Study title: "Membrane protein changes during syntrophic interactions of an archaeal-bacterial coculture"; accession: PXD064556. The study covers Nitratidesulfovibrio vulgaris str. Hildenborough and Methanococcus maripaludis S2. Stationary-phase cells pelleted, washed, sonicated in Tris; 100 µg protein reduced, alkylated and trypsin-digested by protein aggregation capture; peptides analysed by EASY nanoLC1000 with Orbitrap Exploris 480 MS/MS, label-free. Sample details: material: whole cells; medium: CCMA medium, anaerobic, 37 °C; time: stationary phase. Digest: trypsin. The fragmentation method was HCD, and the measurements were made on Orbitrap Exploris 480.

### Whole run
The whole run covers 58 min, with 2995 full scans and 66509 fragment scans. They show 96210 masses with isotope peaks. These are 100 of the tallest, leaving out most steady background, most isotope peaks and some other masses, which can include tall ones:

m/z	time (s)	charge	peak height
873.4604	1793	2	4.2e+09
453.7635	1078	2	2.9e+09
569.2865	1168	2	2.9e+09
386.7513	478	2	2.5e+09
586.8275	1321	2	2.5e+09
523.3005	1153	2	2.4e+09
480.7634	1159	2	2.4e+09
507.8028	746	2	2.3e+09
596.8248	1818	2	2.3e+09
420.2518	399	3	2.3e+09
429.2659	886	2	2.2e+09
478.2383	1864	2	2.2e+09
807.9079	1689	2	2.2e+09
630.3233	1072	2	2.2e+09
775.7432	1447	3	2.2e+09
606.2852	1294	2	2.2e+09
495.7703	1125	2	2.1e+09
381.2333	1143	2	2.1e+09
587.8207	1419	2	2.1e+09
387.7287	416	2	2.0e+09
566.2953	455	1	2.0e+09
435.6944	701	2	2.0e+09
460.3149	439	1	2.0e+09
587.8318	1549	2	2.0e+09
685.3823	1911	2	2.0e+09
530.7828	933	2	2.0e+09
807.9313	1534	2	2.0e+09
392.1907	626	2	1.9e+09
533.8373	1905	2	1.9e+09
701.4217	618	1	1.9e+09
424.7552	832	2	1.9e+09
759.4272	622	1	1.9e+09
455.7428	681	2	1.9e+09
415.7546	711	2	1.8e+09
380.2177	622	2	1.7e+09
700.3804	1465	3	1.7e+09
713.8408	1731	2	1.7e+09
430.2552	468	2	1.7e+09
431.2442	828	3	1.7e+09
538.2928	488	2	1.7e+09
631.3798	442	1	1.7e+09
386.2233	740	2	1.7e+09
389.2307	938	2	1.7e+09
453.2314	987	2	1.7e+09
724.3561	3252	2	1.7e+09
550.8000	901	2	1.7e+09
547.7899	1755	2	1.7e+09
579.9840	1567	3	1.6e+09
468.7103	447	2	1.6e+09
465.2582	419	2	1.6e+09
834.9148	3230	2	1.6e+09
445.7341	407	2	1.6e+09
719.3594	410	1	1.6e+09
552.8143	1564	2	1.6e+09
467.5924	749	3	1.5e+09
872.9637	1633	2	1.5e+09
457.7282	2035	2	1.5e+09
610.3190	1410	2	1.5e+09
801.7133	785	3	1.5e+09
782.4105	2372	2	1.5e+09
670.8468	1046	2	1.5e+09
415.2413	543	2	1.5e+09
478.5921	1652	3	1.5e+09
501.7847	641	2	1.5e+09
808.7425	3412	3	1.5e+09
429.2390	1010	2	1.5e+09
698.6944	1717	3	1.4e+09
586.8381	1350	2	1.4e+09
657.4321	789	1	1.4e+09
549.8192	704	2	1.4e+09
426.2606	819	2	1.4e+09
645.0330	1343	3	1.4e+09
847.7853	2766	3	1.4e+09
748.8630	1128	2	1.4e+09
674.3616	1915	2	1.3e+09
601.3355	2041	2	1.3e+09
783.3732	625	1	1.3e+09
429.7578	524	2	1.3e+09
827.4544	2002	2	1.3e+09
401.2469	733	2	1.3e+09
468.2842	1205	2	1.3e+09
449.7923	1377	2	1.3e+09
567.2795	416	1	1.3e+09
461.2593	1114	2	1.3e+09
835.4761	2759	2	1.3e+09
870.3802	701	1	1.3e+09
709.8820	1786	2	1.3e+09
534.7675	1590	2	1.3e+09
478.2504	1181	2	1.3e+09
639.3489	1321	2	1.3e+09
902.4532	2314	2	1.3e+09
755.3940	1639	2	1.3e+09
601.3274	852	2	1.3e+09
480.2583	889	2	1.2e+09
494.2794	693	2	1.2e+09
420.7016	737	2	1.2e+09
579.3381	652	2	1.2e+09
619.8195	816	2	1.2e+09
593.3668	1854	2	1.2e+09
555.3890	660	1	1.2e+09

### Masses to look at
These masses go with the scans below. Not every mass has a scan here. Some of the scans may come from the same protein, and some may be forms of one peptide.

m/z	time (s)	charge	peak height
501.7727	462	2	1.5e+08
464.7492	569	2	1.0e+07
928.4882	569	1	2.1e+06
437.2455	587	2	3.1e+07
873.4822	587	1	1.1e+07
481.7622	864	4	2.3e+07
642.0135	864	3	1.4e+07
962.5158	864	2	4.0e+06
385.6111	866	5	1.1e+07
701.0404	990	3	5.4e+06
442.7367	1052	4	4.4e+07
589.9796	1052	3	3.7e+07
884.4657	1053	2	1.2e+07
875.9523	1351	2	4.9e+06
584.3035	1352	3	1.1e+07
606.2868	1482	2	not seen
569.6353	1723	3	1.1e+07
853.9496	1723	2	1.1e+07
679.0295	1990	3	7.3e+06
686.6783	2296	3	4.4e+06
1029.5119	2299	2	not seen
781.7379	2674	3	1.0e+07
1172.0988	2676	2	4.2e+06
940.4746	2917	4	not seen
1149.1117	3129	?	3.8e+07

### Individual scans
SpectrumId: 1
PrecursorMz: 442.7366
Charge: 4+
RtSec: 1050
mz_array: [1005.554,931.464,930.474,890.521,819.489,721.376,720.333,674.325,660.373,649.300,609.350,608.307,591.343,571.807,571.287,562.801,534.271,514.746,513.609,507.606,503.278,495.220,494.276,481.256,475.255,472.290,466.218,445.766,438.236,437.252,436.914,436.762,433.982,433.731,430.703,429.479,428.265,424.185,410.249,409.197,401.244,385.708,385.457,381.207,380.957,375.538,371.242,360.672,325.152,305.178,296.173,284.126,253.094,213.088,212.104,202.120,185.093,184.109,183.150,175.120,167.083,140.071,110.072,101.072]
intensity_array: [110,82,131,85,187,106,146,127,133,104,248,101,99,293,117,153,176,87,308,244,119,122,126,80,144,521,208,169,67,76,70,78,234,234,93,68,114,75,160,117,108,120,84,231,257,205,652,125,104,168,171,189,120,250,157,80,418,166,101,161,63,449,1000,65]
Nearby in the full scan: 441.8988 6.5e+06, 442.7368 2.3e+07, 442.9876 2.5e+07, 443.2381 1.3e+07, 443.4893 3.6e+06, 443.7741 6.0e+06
Peptide: QTPDALHDAPLHTPVR
Probability correct: 99%
Source protein: glycine dehydrogenase (aminomethyl-transferring) (gcvPB, Q72C60, Nitratidesulfovibrio vulgaris)
Fragment matches:
175.120  y1
371.242  y3
472.290  y4
609.350  y5
305.178  y5(2+)
819.489  y7
410.249  y7(2+)
890.521  y8
445.766  y8(2+)
1005.554  y9
503.278  y9(2+)
571.807  y10(2+)
721.376  y13(2+)
481.256  y13(3+)
513.609  y14(3+)
385.457  y14(4+)
591.343  y5-18
296.173  y5-18(2+)
401.244  y7-18(2+)
436.762  y8-18(2+)
437.252  y8-17(2+)
494.276  y9-18(2+)
562.801  y10-18(2+)
212.104  b2-18
213.088  b2-17
424.185  b4-18
495.220  b5-18
608.307  b6-18
430.703  b8-18(2+)
466.218  b9-18(2+)
514.746  b10-18(2+)
571.287  b11-18(2+)
101.072  a1
202.120  a2
438.236  parent-18(4+)
253.094  internal HD
284.126  internal PDA
534.271  internal PDALH
649.300  internal PDALHD
110.072  imm. H
385.708  y14(4+) isotope

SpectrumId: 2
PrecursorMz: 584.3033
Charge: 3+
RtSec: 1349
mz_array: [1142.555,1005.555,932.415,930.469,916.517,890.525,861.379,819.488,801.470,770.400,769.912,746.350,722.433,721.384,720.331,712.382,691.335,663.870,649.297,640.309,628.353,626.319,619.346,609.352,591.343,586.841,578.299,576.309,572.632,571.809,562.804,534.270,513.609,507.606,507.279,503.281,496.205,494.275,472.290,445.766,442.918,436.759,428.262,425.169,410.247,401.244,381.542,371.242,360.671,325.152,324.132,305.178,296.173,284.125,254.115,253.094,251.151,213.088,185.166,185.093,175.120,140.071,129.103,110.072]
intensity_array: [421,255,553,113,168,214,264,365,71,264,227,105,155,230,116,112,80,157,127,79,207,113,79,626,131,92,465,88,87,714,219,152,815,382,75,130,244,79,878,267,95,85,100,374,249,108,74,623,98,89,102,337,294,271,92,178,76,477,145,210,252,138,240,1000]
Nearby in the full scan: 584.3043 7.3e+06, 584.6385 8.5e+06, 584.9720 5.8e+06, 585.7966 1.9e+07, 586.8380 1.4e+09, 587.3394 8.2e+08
Against scan 1, this peptide measures about 17.03 Da lighter. The peaks in common include that scan's y7(2+), y8, y8(2+), y9, y9(2+), y10(2+), y13(2+) and y14(3+).
Peptide: (-17.03)-QTPDALHDAPLHTPVR
Probability correct: 99%
Source protein: glycine dehydrogenase (aminomethyl-transferring) (gcvPB, Q72C60, Nitratidesulfovibrio vulgaris)
Fragment matches:
175.120  y1
371.242  y3
472.290  y4
609.352  y5
305.178  y5(2+)
722.433  y6
819.488  y7
410.247  y7(2+)
890.525  y8
445.766  y8(2+)
1005.555  y9
503.281  y9(2+)
571.809  y10(2+)
628.353  y11(2+)
663.870  y12(2+)
721.384  y13(2+)
769.912  y14(2+)
513.609  y14(3+)
213.088  b2
425.169  b4
496.205  b5
746.350  b7
861.379  b8
932.415  b9
1142.555  b11
640.309  b12(2+)
591.343  y5-18
296.173  y5-18(2+)
801.470  y7-18
401.244  y7-18(2+)
436.759  y8-18(2+)
494.275  y9-18(2+)
562.804  y10-18(2+)
619.346  y11-18(2+)
712.382  y13-18(2+)
185.093  a2
578.299  parent-18(3+)
251.151  internal LH
253.094  internal HD
284.125  internal PDA
324.132  internal HDA
534.270  internal PDALH
649.297  internal PDALHD
110.072  imm. H

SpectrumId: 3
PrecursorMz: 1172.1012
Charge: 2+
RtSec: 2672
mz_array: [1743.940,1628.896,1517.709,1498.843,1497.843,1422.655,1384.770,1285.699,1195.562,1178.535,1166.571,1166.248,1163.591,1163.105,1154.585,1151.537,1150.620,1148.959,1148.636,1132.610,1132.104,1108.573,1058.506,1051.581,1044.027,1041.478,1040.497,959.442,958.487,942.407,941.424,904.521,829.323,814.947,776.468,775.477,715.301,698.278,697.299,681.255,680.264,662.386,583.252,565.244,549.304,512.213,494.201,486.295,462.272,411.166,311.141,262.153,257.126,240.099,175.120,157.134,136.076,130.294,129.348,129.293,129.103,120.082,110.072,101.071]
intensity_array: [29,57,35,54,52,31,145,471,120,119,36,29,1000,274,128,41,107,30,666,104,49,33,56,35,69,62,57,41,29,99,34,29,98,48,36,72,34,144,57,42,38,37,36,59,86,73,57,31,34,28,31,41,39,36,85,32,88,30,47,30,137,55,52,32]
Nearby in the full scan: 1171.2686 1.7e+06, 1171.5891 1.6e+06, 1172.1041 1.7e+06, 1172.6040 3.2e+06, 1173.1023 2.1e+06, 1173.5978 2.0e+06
Peptide: QQGNTADMLVHPFELLSSISR
Probability correct: 99%
Source protein: Fumarylacetoacetate hydrolase family protein (DVU_0875, Q72DQ4, Nitratidesulfovibrio vulgaris)
Fragment matches:
175.120  y1
262.153  y2
462.272  y4
549.304  y5
662.386  y6
775.477  y7
904.521  y8
1051.581  y9
1148.636  y10
1285.699  y11
1384.770  y12
1497.843  y13
1628.896  y14
814.947  y14(2+)
1743.940  y15
958.487  y17(2+)
1044.027  y19(2+)
257.126  b2
715.301  b7
959.442  b9
1058.506  b10
1195.562  b11
240.099  b2-17
411.166  b4-17
512.213  b5-17
583.252  b6-17
697.299  b7-18
698.278  b7-17
829.323  b8-17
941.424  b9-18
942.407  b9-17
1040.497  b10-18
1041.478  b10-17
1178.535  b11-17
1422.655  b13-17
101.071  a1
1163.105  parent-18(2+)
1163.591  parent-17(2+)
110.072  imm. H
120.082  imm. F
1498.843  y13 isotope

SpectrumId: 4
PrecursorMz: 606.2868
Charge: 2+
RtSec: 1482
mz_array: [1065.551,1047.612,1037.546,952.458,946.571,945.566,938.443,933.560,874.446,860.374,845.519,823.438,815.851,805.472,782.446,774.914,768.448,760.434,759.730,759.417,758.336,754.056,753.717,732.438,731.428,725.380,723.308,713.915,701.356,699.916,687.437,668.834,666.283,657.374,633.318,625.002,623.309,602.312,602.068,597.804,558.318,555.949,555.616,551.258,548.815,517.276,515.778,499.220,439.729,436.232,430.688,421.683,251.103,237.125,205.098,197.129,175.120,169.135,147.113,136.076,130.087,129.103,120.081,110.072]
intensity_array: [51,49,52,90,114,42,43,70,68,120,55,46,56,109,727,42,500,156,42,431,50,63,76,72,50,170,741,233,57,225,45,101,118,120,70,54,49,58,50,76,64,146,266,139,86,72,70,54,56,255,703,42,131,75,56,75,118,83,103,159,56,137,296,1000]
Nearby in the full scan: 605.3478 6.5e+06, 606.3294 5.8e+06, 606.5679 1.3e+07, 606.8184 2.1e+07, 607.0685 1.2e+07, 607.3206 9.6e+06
Peptide: no reliable match
Some peaks fit a peptide that may have been co-isolated: FGAVLRDDRILGLHHGDDGGFR [z=4] - y1 175.120, b2 205.098, y4 436.232, y5 551.258, y6 666.283, y7 723.308, b7 759.417, b8 874.446

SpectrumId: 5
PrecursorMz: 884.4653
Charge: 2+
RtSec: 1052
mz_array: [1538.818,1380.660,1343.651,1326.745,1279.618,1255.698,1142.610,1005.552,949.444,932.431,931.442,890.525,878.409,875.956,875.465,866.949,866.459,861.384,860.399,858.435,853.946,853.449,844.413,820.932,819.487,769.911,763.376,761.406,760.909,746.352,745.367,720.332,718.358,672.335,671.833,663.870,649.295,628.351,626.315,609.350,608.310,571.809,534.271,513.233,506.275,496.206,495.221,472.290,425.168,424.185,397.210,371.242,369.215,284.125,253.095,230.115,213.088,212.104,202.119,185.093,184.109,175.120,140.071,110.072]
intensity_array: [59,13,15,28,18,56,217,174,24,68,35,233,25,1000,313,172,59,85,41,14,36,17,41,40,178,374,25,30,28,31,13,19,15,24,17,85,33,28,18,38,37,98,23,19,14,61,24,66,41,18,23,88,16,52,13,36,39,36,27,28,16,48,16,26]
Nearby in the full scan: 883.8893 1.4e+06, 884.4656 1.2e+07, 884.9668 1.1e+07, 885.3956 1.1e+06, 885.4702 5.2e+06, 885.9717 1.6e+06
The same neutral mass as scan 1, in a different charge state and at about the same time. The peaks in common include that scan's y1, y3, y4, y5, y7, y8, y9 and y10(2+).
Peptide: QTPDALHDAPLHTPVR
Probability correct: 99%
Source protein: glycine dehydrogenase (aminomethyl-transferring) (gcvPB, Q72C60, Nitratidesulfovibrio vulgaris)
Fragment matches:
175.120  y1
371.242  y3
472.290  y4
609.350  y5
819.487  y7
890.525  y8
1005.552  y9
1142.610  y10
571.809  y10(2+)
1255.698  y11
628.351  y11(2+)
1326.745  y12
663.870  y12(2+)
1538.818  y14
769.911  y14(2+)
230.115  b2
513.233  b5
626.315  b6
763.376  b7
878.409  b8
949.444  b9
760.909  y14-18(2+)
212.104  b2-18
213.088  b2-17
424.185  b4-18
425.168  b4-17
495.221  b5-18
496.206  b5-17
608.310  b6-18
745.367  b7-18
746.352  b7-17
860.399  b8-18
861.384  b8-17
1279.618  b12-17
1380.660  b13-17
202.119  a2
875.465  parent-18(2+)
875.956  parent-17(2+)
253.095  internal HD
284.125  internal PDA
397.210  internal PDAL
534.271  internal PDALH
649.295  internal PDALHD
110.072  imm. H
761.406  y14-18(2+) isotope

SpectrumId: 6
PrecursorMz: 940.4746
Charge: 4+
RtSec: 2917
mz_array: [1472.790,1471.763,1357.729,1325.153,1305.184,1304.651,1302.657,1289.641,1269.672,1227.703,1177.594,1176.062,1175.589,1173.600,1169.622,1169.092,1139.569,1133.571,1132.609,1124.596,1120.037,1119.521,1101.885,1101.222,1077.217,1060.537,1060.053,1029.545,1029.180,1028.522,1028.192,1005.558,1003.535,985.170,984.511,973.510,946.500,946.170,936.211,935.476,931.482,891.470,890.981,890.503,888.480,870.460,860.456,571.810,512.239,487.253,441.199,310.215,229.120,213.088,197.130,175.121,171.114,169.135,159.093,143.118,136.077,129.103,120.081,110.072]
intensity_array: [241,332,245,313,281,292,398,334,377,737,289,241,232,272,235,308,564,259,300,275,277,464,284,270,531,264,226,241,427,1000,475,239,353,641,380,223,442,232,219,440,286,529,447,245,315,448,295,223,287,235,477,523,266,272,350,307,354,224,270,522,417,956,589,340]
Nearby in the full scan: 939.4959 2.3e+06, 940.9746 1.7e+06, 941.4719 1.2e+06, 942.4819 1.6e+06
Against scan 1, this peptide measures about 1990.95 Da heavier. Recurring here: scan 1's y1, y9 and y10(2+).
Peptide: ETLDAFMDDLASIVEQGRQTPDALHDAPLHTPVR
Probability correct: 90%
Source protein: glycine dehydrogenase (aminomethyl-transferring) (gcvPB, Q72C60, Nitratidesulfovibrio vulgaris)
Fragment matches:
175.121  y1
1005.558  y9
571.810  y10(2+)
946.170  y26(3+)
984.511  y27(3+)
1028.192  y28(3+)
1077.217  y29(3+)
1124.596  y10-18
213.088  b2-18
441.199  b4-18
512.239  b5-18
936.211  parent-17(4+)
110.072  imm. H
120.081  imm. F
946.500  y26(3+) isotope
1028.522  y28(3+) isotope

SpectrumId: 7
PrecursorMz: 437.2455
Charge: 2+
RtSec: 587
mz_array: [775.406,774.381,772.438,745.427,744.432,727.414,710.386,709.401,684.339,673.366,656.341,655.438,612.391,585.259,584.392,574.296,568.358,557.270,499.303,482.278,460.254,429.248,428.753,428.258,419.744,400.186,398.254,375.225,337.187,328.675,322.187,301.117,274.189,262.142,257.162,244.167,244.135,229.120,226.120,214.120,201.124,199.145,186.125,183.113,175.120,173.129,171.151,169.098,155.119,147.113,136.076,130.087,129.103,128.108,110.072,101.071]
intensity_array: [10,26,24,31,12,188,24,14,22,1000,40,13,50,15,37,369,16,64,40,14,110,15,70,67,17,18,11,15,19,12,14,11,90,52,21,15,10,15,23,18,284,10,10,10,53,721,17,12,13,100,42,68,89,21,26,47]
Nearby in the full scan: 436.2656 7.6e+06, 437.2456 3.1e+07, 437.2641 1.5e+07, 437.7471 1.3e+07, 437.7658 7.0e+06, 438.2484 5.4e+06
Peptide: TVVNGEVR
Probability correct: 99%
Source protein: Fumarylacetoacetate hydrolase family protein (DVU_0875, Q72DQ4, Nitratidesulfovibrio vulgaris)
Fragment matches:
175.120  y1
274.189  y2
460.254  y4
574.296  y5
673.366  y6
337.187  y6(2+)
772.438  y7
201.124  b2
257.162  y2-17
557.270  y5-17
656.341  y6-17
328.675  y6-17(2+)
183.113  b2-18
173.129  a2
171.151  internal VV-28
186.125  internal VN-28
199.145  internal VV
214.120  internal VN
229.120  internal EV
301.117  internal NGE
400.186  internal VNGE

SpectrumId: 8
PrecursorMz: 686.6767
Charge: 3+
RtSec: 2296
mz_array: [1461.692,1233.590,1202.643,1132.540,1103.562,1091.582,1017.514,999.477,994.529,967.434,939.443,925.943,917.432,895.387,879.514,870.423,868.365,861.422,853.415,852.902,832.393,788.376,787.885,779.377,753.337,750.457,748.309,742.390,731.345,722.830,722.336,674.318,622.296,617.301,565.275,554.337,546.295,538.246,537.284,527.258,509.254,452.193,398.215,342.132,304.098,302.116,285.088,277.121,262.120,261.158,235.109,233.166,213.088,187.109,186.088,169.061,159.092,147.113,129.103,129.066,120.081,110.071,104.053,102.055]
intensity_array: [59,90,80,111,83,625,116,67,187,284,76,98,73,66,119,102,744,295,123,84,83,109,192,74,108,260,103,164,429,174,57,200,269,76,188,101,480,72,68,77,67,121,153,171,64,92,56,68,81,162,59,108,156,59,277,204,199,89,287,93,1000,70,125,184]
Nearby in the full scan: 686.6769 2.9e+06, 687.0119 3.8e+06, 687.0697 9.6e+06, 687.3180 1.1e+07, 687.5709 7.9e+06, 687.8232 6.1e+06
Peptide: GHAGELGMDVPDEPVFFLK
Probability correct: 99%
Source protein: Fumarylacetoacetate hydrolase family protein (DVU_0875, Q72DQ4, Nitratidesulfovibrio vulgaris)
Fragment matches:
147.113  y1
554.337  y4
750.457  y6
994.529  y8
1091.582  y9
546.295  y9(2+)
452.193  b5
565.275  b6
622.296  b7
753.337  b8
868.365  b9
967.434  b10
129.103  y1-18
537.284  y9-18(2+)
939.443  a10
129.066  internal AG
213.088  internal PD
304.098  internal GMD
342.132  internal PDE
102.055  imm. E
104.053  imm. M
110.071  imm. H
120.081  imm. F
Probable co-eluting peptide: GQWDFNFEFLNNTDFQSKEHGGK [z=4] - b2 186.088, y3 261.158, y4 398.215, y5 527.258, y7 742.390, b6 748.309, y9 1017.514, y10 1132.540, y11 1233.590

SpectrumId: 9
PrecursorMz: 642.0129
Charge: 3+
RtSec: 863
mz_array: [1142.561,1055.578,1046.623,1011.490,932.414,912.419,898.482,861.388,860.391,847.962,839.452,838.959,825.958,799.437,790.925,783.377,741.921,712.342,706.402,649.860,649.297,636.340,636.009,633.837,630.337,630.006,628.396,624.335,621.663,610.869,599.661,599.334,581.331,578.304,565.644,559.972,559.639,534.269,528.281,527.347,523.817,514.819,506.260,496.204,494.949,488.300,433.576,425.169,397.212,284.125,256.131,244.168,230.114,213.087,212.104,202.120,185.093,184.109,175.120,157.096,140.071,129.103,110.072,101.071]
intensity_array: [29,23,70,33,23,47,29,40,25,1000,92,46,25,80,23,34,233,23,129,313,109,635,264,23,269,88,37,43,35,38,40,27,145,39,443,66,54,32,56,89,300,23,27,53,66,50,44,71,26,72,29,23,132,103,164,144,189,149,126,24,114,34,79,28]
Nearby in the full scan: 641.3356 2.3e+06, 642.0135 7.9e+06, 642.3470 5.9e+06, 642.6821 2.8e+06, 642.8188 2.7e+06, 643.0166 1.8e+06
Compared with scan 1, this peptide measures about 156.10 Da heavier. The peaks in common include scan 1's y1. Shifted by that mass, divided by the ion's charge: scan 1's y3 to 527.347 (y4 here), y4 to 628.396 (y5 here), y7(2+) to 488.300 (y8(2+) here), y8 to 1046.623 (y9 here), y8(2+) to 523.817 (y9(2+) here).
Peptide: QTPDALHDAPLHTPVRR
Probability correct: 99%
Source protein: glycine dehydrogenase (aminomethyl-transferring) (gcvPB, Q72C60, Nitratidesulfovibrio vulgaris)
Fragment matches:
175.120  y1
527.347  y4
628.396  y5
488.300  y8(2+)
1046.623  y9
523.817  y9(2+)
581.331  y10(2+)
649.860  y11(2+)
706.402  y12(2+)
741.921  y13(2+)
799.437  y14(2+)
847.962  y15(2+)
565.644  y15(3+)
898.482  y16(2+)
230.114  b2
790.925  y14-17(2+)
838.959  y15-18(2+)
839.452  y15-17(2+)
212.104  b2-18
213.087  b2-17
425.169  b4-17
496.204  b5-17
860.391  b8-18
932.414  b9-17
1142.561  b11-17
101.071  a1
202.120  a2
636.009  parent-18(3+)
636.340  parent-17(3+)
284.125  internal PDA
397.212  internal PDAL
534.269  internal PDALH
649.297  internal PDALHD
110.072  imm. H

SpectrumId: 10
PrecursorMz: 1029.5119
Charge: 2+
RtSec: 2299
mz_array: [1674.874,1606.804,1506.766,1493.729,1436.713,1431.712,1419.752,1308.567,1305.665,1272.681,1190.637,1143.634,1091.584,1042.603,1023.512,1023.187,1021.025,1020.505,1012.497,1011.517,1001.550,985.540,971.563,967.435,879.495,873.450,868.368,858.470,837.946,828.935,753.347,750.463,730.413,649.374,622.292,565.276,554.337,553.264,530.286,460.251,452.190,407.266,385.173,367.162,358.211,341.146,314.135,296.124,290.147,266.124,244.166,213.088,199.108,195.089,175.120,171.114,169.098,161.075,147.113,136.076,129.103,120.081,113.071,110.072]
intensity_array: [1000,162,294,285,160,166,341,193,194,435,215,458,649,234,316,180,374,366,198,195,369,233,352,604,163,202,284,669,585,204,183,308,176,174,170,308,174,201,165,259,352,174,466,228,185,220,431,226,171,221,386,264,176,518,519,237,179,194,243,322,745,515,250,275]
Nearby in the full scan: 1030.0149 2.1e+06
Same neutral mass as scan 8, in a different charge state and at about the same time. The peaks in common include that scan's b7, b8, b9, b10, y1, y4, y6 and y9.
Peptide: GHAGELGMDVPDEPVFFLK
Probability correct: 99%
Source protein: Fumarylacetoacetate hydrolase family protein (DVU_0875, Q72DQ4, Nitratidesulfovibrio vulgaris)
Fragment matches:
147.113  y1
407.266  y3
554.337  y4
750.463  y6
879.495  y7
1091.584  y9
1190.637  y10
1305.665  y11
1436.713  y12
1493.729  y13
1606.804  y14
195.089  b2
266.124  b3
452.190  b5
565.276  b6
622.292  b7
753.347  b8
868.368  b9
967.435  b10
1308.567  b13
129.103  y1-18
1020.505  parent-18(2+)
110.072  imm. H
120.081  imm. F

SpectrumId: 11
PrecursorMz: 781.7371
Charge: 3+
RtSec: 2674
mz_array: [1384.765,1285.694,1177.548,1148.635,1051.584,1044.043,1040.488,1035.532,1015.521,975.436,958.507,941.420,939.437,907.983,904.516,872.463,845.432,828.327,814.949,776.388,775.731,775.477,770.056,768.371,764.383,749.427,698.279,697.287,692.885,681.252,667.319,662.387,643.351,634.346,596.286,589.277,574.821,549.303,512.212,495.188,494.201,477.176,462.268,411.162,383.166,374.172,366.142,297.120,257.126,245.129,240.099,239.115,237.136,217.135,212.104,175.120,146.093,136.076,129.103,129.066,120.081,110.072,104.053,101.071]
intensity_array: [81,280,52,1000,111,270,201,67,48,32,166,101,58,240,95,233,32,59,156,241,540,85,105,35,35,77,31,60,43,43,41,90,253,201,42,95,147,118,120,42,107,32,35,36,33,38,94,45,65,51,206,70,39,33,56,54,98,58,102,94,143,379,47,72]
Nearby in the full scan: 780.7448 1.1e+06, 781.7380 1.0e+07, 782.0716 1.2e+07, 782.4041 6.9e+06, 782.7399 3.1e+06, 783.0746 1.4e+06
The same neutral mass as scan 3, at another charge and at about the same time. Shared peaks include that scan's y8, y9, y10, y11, y12, y14(2+), y17(2+) and y19(2+).
Peptide: QQGNTADMLVHPFELLSSISR
Probability correct: 99%
Source protein: Fumarylacetoacetate hydrolase family protein (DVU_0875, Q72DQ4, Nitratidesulfovibrio vulgaris)
Fragment matches:
175.120  y1
462.268  y4
549.303  y5
662.387  y6
775.477  y7
904.516  y8
1051.584  y9
1148.635  y10
574.821  y10(2+)
1285.694  y11
643.351  y11(2+)
1384.765  y12
692.885  y12(2+)
749.427  y13(2+)
814.949  y14(2+)
872.463  y15(2+)
907.983  y16(2+)
958.507  y17(2+)
1015.521  y18(2+)
1044.043  y19(2+)
257.126  b2
245.129  y2-17
634.346  y11-18(2+)
1035.532  y19-17(2+)
239.115  b2-18
240.099  b2-17
297.120  b3-17
411.162  b4-17
512.212  b5-17
697.287  b7-18
698.279  b7-17
828.327  b8-18
941.420  b9-18
1040.488  b10-18
1177.548  b11-18
589.277  b11-18(2+)
101.071  a1
775.731  parent-18(3+)
237.136  internal VH
374.172  internal PFE
104.053  imm. M
110.072  imm. H
120.081  imm. F

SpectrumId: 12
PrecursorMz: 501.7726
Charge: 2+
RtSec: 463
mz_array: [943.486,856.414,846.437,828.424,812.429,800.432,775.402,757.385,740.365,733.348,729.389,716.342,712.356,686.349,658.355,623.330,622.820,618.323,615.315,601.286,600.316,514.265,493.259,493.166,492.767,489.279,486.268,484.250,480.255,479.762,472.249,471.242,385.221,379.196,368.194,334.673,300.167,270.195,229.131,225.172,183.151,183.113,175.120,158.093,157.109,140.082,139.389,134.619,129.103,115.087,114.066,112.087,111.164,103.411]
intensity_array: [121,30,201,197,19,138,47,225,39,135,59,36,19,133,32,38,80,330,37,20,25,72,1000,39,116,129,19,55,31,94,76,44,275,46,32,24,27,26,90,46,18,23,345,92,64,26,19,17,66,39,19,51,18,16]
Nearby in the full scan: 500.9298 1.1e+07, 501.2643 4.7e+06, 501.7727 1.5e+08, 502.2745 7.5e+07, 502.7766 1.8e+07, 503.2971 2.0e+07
Peptide: RLDETAAAR
Probability correct: 99%
Source protein: glycine dehydrogenase (aminomethyl-transferring) (gcvPB, Q72C60, Nitratidesulfovibrio vulgaris)
Fragment matches:
175.120  y1
489.279  y5
618.323  y6
733.348  y7
846.437  y8
270.195  b2
385.221  b3
514.265  b4
615.315  b5
686.349  b6
757.385  b7
379.196  b7(2+)
828.424  b8
157.109  y1-18
158.093  y1-17
229.131  y2-17
300.167  y3-17
472.249  y5-17
600.316  y6-18
368.194  b3-17
334.673  b6-18(2+)
740.365  b7-17
486.268  a4
658.355  a6
729.389  a7
800.432  a8
492.767  parent-18(2+)
493.259  parent-17(2+)
112.087  imm. R-17

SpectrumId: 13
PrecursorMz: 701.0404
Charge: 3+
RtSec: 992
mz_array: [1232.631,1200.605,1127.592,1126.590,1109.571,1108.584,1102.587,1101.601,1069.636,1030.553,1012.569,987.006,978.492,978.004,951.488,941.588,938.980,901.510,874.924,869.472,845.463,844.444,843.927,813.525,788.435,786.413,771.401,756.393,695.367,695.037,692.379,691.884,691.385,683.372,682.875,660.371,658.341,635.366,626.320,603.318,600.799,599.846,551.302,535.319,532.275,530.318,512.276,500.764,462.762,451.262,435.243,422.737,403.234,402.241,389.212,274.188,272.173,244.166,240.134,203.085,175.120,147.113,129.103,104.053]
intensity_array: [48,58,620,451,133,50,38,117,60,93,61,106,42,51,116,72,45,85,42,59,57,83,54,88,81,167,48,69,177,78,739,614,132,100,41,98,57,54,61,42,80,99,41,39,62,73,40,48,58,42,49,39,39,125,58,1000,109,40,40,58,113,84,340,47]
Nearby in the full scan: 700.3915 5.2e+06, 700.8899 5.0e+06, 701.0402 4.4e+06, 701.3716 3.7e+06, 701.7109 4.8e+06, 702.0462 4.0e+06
Peptide: KASKDPELMAELQKEQQK
Probability correct: 99%
Source protein: Conserved hypothetical archaeal protein (MMP1030, Q6LYG1, Methanococcus maripaludis)
Fragment matches:
147.113  y1
403.234  y3
532.275  y4
660.371  y5
788.435  y6
901.510  y7
451.262  y7(2+)
1030.553  y8
1101.601  y9
551.302  y9(2+)
1232.631  y10
786.413  y13(2+)
843.927  y14(2+)
951.488  y16(2+)
987.006  y17(2+)
658.341  y17(3+)
756.393  b7
869.472  b8
435.243  b8(2+)
500.764  b9(2+)
1200.605  b11
600.799  b11(2+)
978.004  b17(2+)
129.103  y1-18
771.401  y6-17
978.492  y17-17(2+)
512.276  b5-18
695.037  parent-18(3+)
695.367  parent-17(3+)
104.053  imm. M

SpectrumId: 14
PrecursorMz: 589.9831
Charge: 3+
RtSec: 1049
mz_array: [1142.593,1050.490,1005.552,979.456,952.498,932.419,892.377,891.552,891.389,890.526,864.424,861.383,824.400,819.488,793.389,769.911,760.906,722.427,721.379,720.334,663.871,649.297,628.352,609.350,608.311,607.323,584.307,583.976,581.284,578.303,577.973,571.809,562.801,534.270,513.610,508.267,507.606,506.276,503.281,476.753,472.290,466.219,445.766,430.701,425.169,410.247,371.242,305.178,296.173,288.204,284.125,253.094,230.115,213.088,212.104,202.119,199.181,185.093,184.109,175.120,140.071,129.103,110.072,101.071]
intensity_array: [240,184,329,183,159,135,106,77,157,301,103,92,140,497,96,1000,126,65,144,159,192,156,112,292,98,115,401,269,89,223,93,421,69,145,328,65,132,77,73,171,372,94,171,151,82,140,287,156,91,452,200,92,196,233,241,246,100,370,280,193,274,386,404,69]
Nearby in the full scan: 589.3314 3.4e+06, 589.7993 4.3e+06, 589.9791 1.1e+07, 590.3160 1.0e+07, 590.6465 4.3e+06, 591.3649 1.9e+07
The same neutral mass as scan 1, at another charge and at about the same time. Shared peaks include scan 1's y7(2+), y8, y8(2+), y9, y9(2+), y10(2+), y13(2+) and y14(3+).
Peptide: QTPDALHDAPLHTPVR
Probability correct: 99%
Source protein: glycine dehydrogenase (aminomethyl-transferring) (gcvPB, Q72C60, Nitratidesulfovibrio vulgaris)
Fragment matches:
175.120  y1
371.242  y3
472.290  y4
609.350  y5
305.178  y5(2+)
722.427  y6
819.488  y7
410.247  y7(2+)
890.526  y8
445.766  y8(2+)
1005.552  y9
503.281  y9(2+)
571.809  y10(2+)
628.352  y11(2+)
663.871  y12(2+)
721.379  y13(2+)
769.911  y14(2+)
513.610  y14(3+)
230.115  b2
296.173  y5-18(2+)
562.801  y10-18(2+)
760.906  y14-18(2+)
212.104  b2-18
213.088  b2-17
425.169  b4-17
608.311  b6-18
861.383  b8-17
430.701  b8-18(2+)
932.419  b9-17
466.219  b9-18(2+)
101.071  a1
202.119  a2
583.976  parent-18(3+)
584.307  parent-17(3+)
253.094  internal HD
284.125  internal PDA
534.270  internal PDALH
649.297  internal PDALHD
110.072  imm. H

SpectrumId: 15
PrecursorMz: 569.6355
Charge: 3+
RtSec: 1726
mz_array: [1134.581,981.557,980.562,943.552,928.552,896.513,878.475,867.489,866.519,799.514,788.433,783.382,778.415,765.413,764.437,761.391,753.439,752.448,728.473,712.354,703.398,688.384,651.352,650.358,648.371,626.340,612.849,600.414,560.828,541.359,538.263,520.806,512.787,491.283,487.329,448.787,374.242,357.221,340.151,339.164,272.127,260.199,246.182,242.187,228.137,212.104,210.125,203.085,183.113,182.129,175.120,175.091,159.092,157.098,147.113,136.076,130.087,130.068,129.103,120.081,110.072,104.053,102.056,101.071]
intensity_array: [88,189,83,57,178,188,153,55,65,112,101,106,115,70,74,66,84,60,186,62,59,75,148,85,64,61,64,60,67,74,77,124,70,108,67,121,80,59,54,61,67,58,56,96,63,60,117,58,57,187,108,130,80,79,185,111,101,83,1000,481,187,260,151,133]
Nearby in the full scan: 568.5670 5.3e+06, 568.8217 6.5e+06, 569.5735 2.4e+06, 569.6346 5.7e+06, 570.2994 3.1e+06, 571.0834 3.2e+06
Peptide: MAELKNELQEFQVK
Probability correct: 99%
Source protein: Conserved hypothetical archaeal protein (MMP1030, Q6LYG1, Methanococcus maripaludis)
Fragment matches:
147.113  y1
246.182  y2
374.242  y3
650.358  y5
778.415  y6
1134.581  y9
688.384  y11(2+)
788.433  y13(2+)
203.085  b2
129.103  y1-18
130.087  y1-17
761.391  y6-17
175.091  a2
101.071  imm. Q
102.056  imm. E
104.053  imm. M
120.081  imm. F

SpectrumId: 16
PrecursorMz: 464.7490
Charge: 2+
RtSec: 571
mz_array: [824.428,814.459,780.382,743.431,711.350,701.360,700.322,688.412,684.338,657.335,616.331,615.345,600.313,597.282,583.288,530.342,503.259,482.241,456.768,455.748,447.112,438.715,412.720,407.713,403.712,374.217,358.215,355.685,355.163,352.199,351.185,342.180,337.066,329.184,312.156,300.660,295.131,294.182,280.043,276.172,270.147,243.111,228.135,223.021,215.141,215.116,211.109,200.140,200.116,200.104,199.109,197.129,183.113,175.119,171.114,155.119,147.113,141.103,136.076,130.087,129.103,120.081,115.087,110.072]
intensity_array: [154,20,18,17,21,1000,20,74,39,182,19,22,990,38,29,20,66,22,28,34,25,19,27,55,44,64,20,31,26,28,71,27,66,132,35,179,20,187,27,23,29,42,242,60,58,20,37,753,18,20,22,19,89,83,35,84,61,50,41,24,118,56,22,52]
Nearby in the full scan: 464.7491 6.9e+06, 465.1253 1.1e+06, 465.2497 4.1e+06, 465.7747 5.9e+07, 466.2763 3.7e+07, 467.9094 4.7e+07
Peptide: NITPEQAR
Probability correct: 99%
Source protein: Fumarylacetoacetate hydrolase family protein (DVU_0875, Q72DQ4, Nitratidesulfovibrio vulgaris)
Fragment matches:
175.119  y1
374.217  y3
503.259  y4
600.313  y5
300.660  y5(2+)
701.360  y6
351.185  y6(2+)
228.135  b2
329.184  b3
583.288  y5-17
684.338  y6-17
342.180  y6-18(2+)
211.109  b2-17
312.156  b3-17
200.140  a2
455.748  parent-18(2+)
171.114  internal TP-28
197.129  internal IT-18
199.109  internal TP
200.104  internal QA
215.141  internal IT
355.163  internal PEQ

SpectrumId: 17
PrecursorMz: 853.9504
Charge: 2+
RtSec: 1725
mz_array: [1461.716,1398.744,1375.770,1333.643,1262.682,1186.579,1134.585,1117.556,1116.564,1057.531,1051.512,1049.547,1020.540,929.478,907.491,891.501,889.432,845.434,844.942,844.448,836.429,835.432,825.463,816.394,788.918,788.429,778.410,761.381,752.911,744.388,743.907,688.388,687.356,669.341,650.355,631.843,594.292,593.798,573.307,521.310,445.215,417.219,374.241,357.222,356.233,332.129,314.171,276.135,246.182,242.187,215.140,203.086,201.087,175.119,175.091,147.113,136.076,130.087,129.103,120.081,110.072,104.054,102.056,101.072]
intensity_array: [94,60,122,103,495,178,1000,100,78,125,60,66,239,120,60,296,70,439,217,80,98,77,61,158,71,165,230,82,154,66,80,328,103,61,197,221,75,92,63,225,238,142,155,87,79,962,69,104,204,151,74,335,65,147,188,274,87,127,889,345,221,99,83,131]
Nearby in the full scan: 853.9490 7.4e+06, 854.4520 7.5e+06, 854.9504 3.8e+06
The same neutral mass as scan 15, at another charge and at about the same time. Shared peaks include that scan's y1, y2, y3, y5, y6, y9, y11(2+) and y13(2+).
Peptide: MAELKNELQEFQVK
Probability correct: 99%
Source protein: Conserved hypothetical archaeal protein (MMP1030, Q6LYG1, Methanococcus maripaludis)
Fragment matches:
147.113  y1
246.182  y2
374.241  y3
521.310  y4
650.355  y5
778.410  y6
891.501  y7
1020.540  y8
1134.585  y9
1262.682  y10
631.843  y10(2+)
1375.770  y11
688.388  y11(2+)
752.911  y12(2+)
788.429  y13(2+)
203.086  b2
332.129  b3
445.215  b4
573.307  b5
687.356  b6
816.394  b7
929.478  b8
1057.531  b9
1186.579  b10
593.798  b10(2+)
1333.643  b11
1461.716  b12
129.103  y1-18
130.087  y1-17
356.233  y3-18
761.381  y6-17
1116.564  y9-18
1117.556  y9-17
743.907  y12-18(2+)
744.388  y12-17(2+)
669.341  b6-18
175.091  a2
417.219  a4
844.942  parent-18(2+)
845.434  parent-17(2+)
201.087  internal AE
242.187  internal LK
276.135  internal FQ
314.171  internal AEL
101.072  imm. Q
102.056  imm. E
104.054  imm. M
120.081  imm. F

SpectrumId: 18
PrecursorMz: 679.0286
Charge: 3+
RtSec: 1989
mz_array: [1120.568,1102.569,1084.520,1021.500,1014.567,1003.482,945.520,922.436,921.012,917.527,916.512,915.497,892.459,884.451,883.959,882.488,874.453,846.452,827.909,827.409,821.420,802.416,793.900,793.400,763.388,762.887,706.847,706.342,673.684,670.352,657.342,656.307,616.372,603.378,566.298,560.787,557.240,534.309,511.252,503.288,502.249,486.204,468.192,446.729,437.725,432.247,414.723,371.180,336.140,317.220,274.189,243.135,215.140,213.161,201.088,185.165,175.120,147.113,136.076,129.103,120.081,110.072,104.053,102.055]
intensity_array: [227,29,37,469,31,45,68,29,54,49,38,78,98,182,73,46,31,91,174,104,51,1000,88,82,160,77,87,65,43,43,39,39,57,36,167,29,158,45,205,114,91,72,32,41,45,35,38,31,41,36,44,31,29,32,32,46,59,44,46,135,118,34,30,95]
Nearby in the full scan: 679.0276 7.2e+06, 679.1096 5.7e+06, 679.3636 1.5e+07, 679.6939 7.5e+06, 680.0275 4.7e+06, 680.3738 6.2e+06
Peptide: no confident match

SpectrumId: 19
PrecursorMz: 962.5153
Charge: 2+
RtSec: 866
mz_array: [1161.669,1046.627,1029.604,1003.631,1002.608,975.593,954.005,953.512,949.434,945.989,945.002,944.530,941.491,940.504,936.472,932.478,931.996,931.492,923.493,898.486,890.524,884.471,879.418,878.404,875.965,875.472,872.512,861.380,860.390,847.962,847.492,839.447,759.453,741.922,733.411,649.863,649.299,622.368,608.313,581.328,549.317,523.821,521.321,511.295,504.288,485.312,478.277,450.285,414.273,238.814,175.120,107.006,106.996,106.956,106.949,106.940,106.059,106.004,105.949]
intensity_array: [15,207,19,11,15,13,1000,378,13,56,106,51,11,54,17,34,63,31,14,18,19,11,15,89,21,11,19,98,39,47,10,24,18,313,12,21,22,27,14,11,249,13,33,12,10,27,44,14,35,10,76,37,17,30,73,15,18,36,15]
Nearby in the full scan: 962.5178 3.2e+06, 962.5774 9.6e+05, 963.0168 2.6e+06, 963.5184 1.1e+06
The same neutral mass as scan 9, in a different charge state and at about the same time. Shared peaks include that scan's y1, y9, y9(2+), y10(2+), y11(2+), y13(2+), y15(2+) and y16(2+).
Peptide: QTPDALHDAPLHTPVRR
Probability correct: 99%
Source protein: glycine dehydrogenase (aminomethyl-transferring) (gcvPB, Q72C60, Nitratidesulfovibrio vulgaris)
Fragment matches:
175.120  y1
975.593  y8
1046.627  y9
523.821  y9(2+)
1161.669  y10
581.328  y10(2+)
649.863  y11(2+)
741.922  y13(2+)
847.962  y15(2+)
898.486  y16(2+)
878.404  b8
949.434  b9
875.472  b16(2+)
1029.604  y9-17
733.411  y13-17(2+)
839.447  y15-17(2+)
608.313  b6-18
860.390  b8-18
861.380  b8-17
953.512  parent-18(2+)
954.005  parent-17(2+)
649.299  internal PDALHD

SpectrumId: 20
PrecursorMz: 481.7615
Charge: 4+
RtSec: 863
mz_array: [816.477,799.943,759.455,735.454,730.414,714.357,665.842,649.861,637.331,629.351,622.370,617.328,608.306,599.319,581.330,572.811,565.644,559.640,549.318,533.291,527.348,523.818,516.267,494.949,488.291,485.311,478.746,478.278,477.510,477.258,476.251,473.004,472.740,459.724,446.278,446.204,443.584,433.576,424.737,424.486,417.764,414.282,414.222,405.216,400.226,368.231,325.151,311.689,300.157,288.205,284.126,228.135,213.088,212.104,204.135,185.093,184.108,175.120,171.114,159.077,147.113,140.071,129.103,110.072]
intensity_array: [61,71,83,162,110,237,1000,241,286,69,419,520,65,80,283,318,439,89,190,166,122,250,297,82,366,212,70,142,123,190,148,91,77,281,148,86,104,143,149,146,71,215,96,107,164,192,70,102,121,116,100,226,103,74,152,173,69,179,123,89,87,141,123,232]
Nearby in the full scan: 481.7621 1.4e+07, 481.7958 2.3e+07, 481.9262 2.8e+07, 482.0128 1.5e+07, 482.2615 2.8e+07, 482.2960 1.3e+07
The same neutral mass as scan 9, at another charge and at about the same time. The peaks in common include scan 9's y1, y4, y8(2+), y9(2+), y10(2+), y11(2+) and y15(3+).
Peptide: QTPDALHDAPLHTPVRR
Probability correct: 99%
Source protein: glycine dehydrogenase (aminomethyl-transferring) (gcvPB, Q72C60, Nitratidesulfovibrio vulgaris)
Fragment matches:
175.120  y1
527.348  y4
488.291  y8(2+)
523.818  y9(2+)
581.330  y10(2+)
649.861  y11(2+)
433.576  y11(3+)
494.949  y13(3+)
533.291  y14(3+)
565.644  y15(3+)
424.486  y15(4+)
599.319  y16(3+)
572.811  y10-17(2+)
212.104  b2-18
213.088  b2-17
608.306  b6-18
477.258  parent-18(4+)
477.510  parent-17(4+)
284.126  internal PDA
300.157  internal DAL
110.072  imm. H
424.737  y15(4+) isotope
Probable co-eluting peptide: AGVLHAPLGK [z=2] - y1 147.113, y2 204.135, b3 228.135, b5 478.278, y5 485.311, b6 549.318, y6 622.370, y7 735.454, b8 759.455, b9 816.477

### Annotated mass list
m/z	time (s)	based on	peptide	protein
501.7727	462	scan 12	RLDETAAAR	gcvPB
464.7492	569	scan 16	NITPEQAR	Fumarylacetoacetate hydrolase family protein (Q72DQ4)
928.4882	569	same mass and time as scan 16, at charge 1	NITPEQAR	Fumarylacetoacetate hydrolase family protein (Q72DQ4)
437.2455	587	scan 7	TVVNGEVR	Fumarylacetoacetate hydrolase family protein (Q72DQ4)
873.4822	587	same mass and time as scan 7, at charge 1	TVVNGEVR	Fumarylacetoacetate hydrolase family protein (Q72DQ4)
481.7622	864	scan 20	QTPDALHDAPLHTPVRR	gcvPB
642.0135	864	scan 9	QTPDALHDAPLHTPVRR	gcvPB
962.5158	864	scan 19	QTPDALHDAPLHTPVRR	gcvPB
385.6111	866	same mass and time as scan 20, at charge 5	QTPDALHDAPLHTPVRR	gcvPB
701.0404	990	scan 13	KASKDPELMAELQKEQQK	Conserved hypothetical archaeal protein (Q6LYG1)
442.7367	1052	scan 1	QTPDALHDAPLHTPVR	gcvPB
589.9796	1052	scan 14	QTPDALHDAPLHTPVR	gcvPB
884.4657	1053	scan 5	QTPDALHDAPLHTPVR	gcvPB
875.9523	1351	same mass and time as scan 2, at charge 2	(-17.03)-QTPDALHDAPLHTPVR	gcvPB
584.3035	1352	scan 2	(-17.03)-QTPDALHDAPLHTPVR	gcvPB
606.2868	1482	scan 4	unknown	-
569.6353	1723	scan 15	MAELKNELQEFQVK	Conserved hypothetical archaeal protein (Q6LYG1)
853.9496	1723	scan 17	MAELKNELQEFQVK	Conserved hypothetical archaeal protein (Q6LYG1)
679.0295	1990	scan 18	unknown	-
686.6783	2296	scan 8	GHAGELGMDVPDEPVFFLK	Fumarylacetoacetate hydrolase family protein (Q72DQ4)
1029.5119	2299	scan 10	GHAGELGMDVPDEPVFFLK	Fumarylacetoacetate hydrolase family protein (Q72DQ4)
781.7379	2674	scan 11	QQGNTADMLVHPFELLSSISR	Fumarylacetoacetate hydrolase family protein (Q72DQ4)
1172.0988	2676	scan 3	QQGNTADMLVHPFELLSSISR	Fumarylacetoacetate hydrolase family protein (Q72DQ4)
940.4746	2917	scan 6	ETLDAFMDDLASIVEQGRQTPDALHDAPLHTPVR	gcvPB
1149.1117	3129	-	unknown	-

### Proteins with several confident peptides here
- Scans 1, 2, 5, 6, 9, 12, 14, 19 and 20: 4 peptides of glycine dehydrogenase (aminomethyl-transferring) (gcvPB, Q72C60, Nitratidesulfovibrio vulgaris). These scans cover residues 431-473 of its 481 residues.
- Scans 3, 7, 8, 10, 11 and 16: 4 peptides of Fumarylacetoacetate hydrolase family protein (DVU_0875, Q72DQ4, Nitratidesulfovibrio vulgaris). These scans cover residues 60-78, 115-122 and 176-204 of its 259 residues.
- Scans 13, 15 and 17: 2 peptides of Conserved hypothetical archaeal protein (MMP1030, Q6LYG1, Methanococcus maripaludis). These scans cover residues 54-67 and 70-87 of its 198 residues.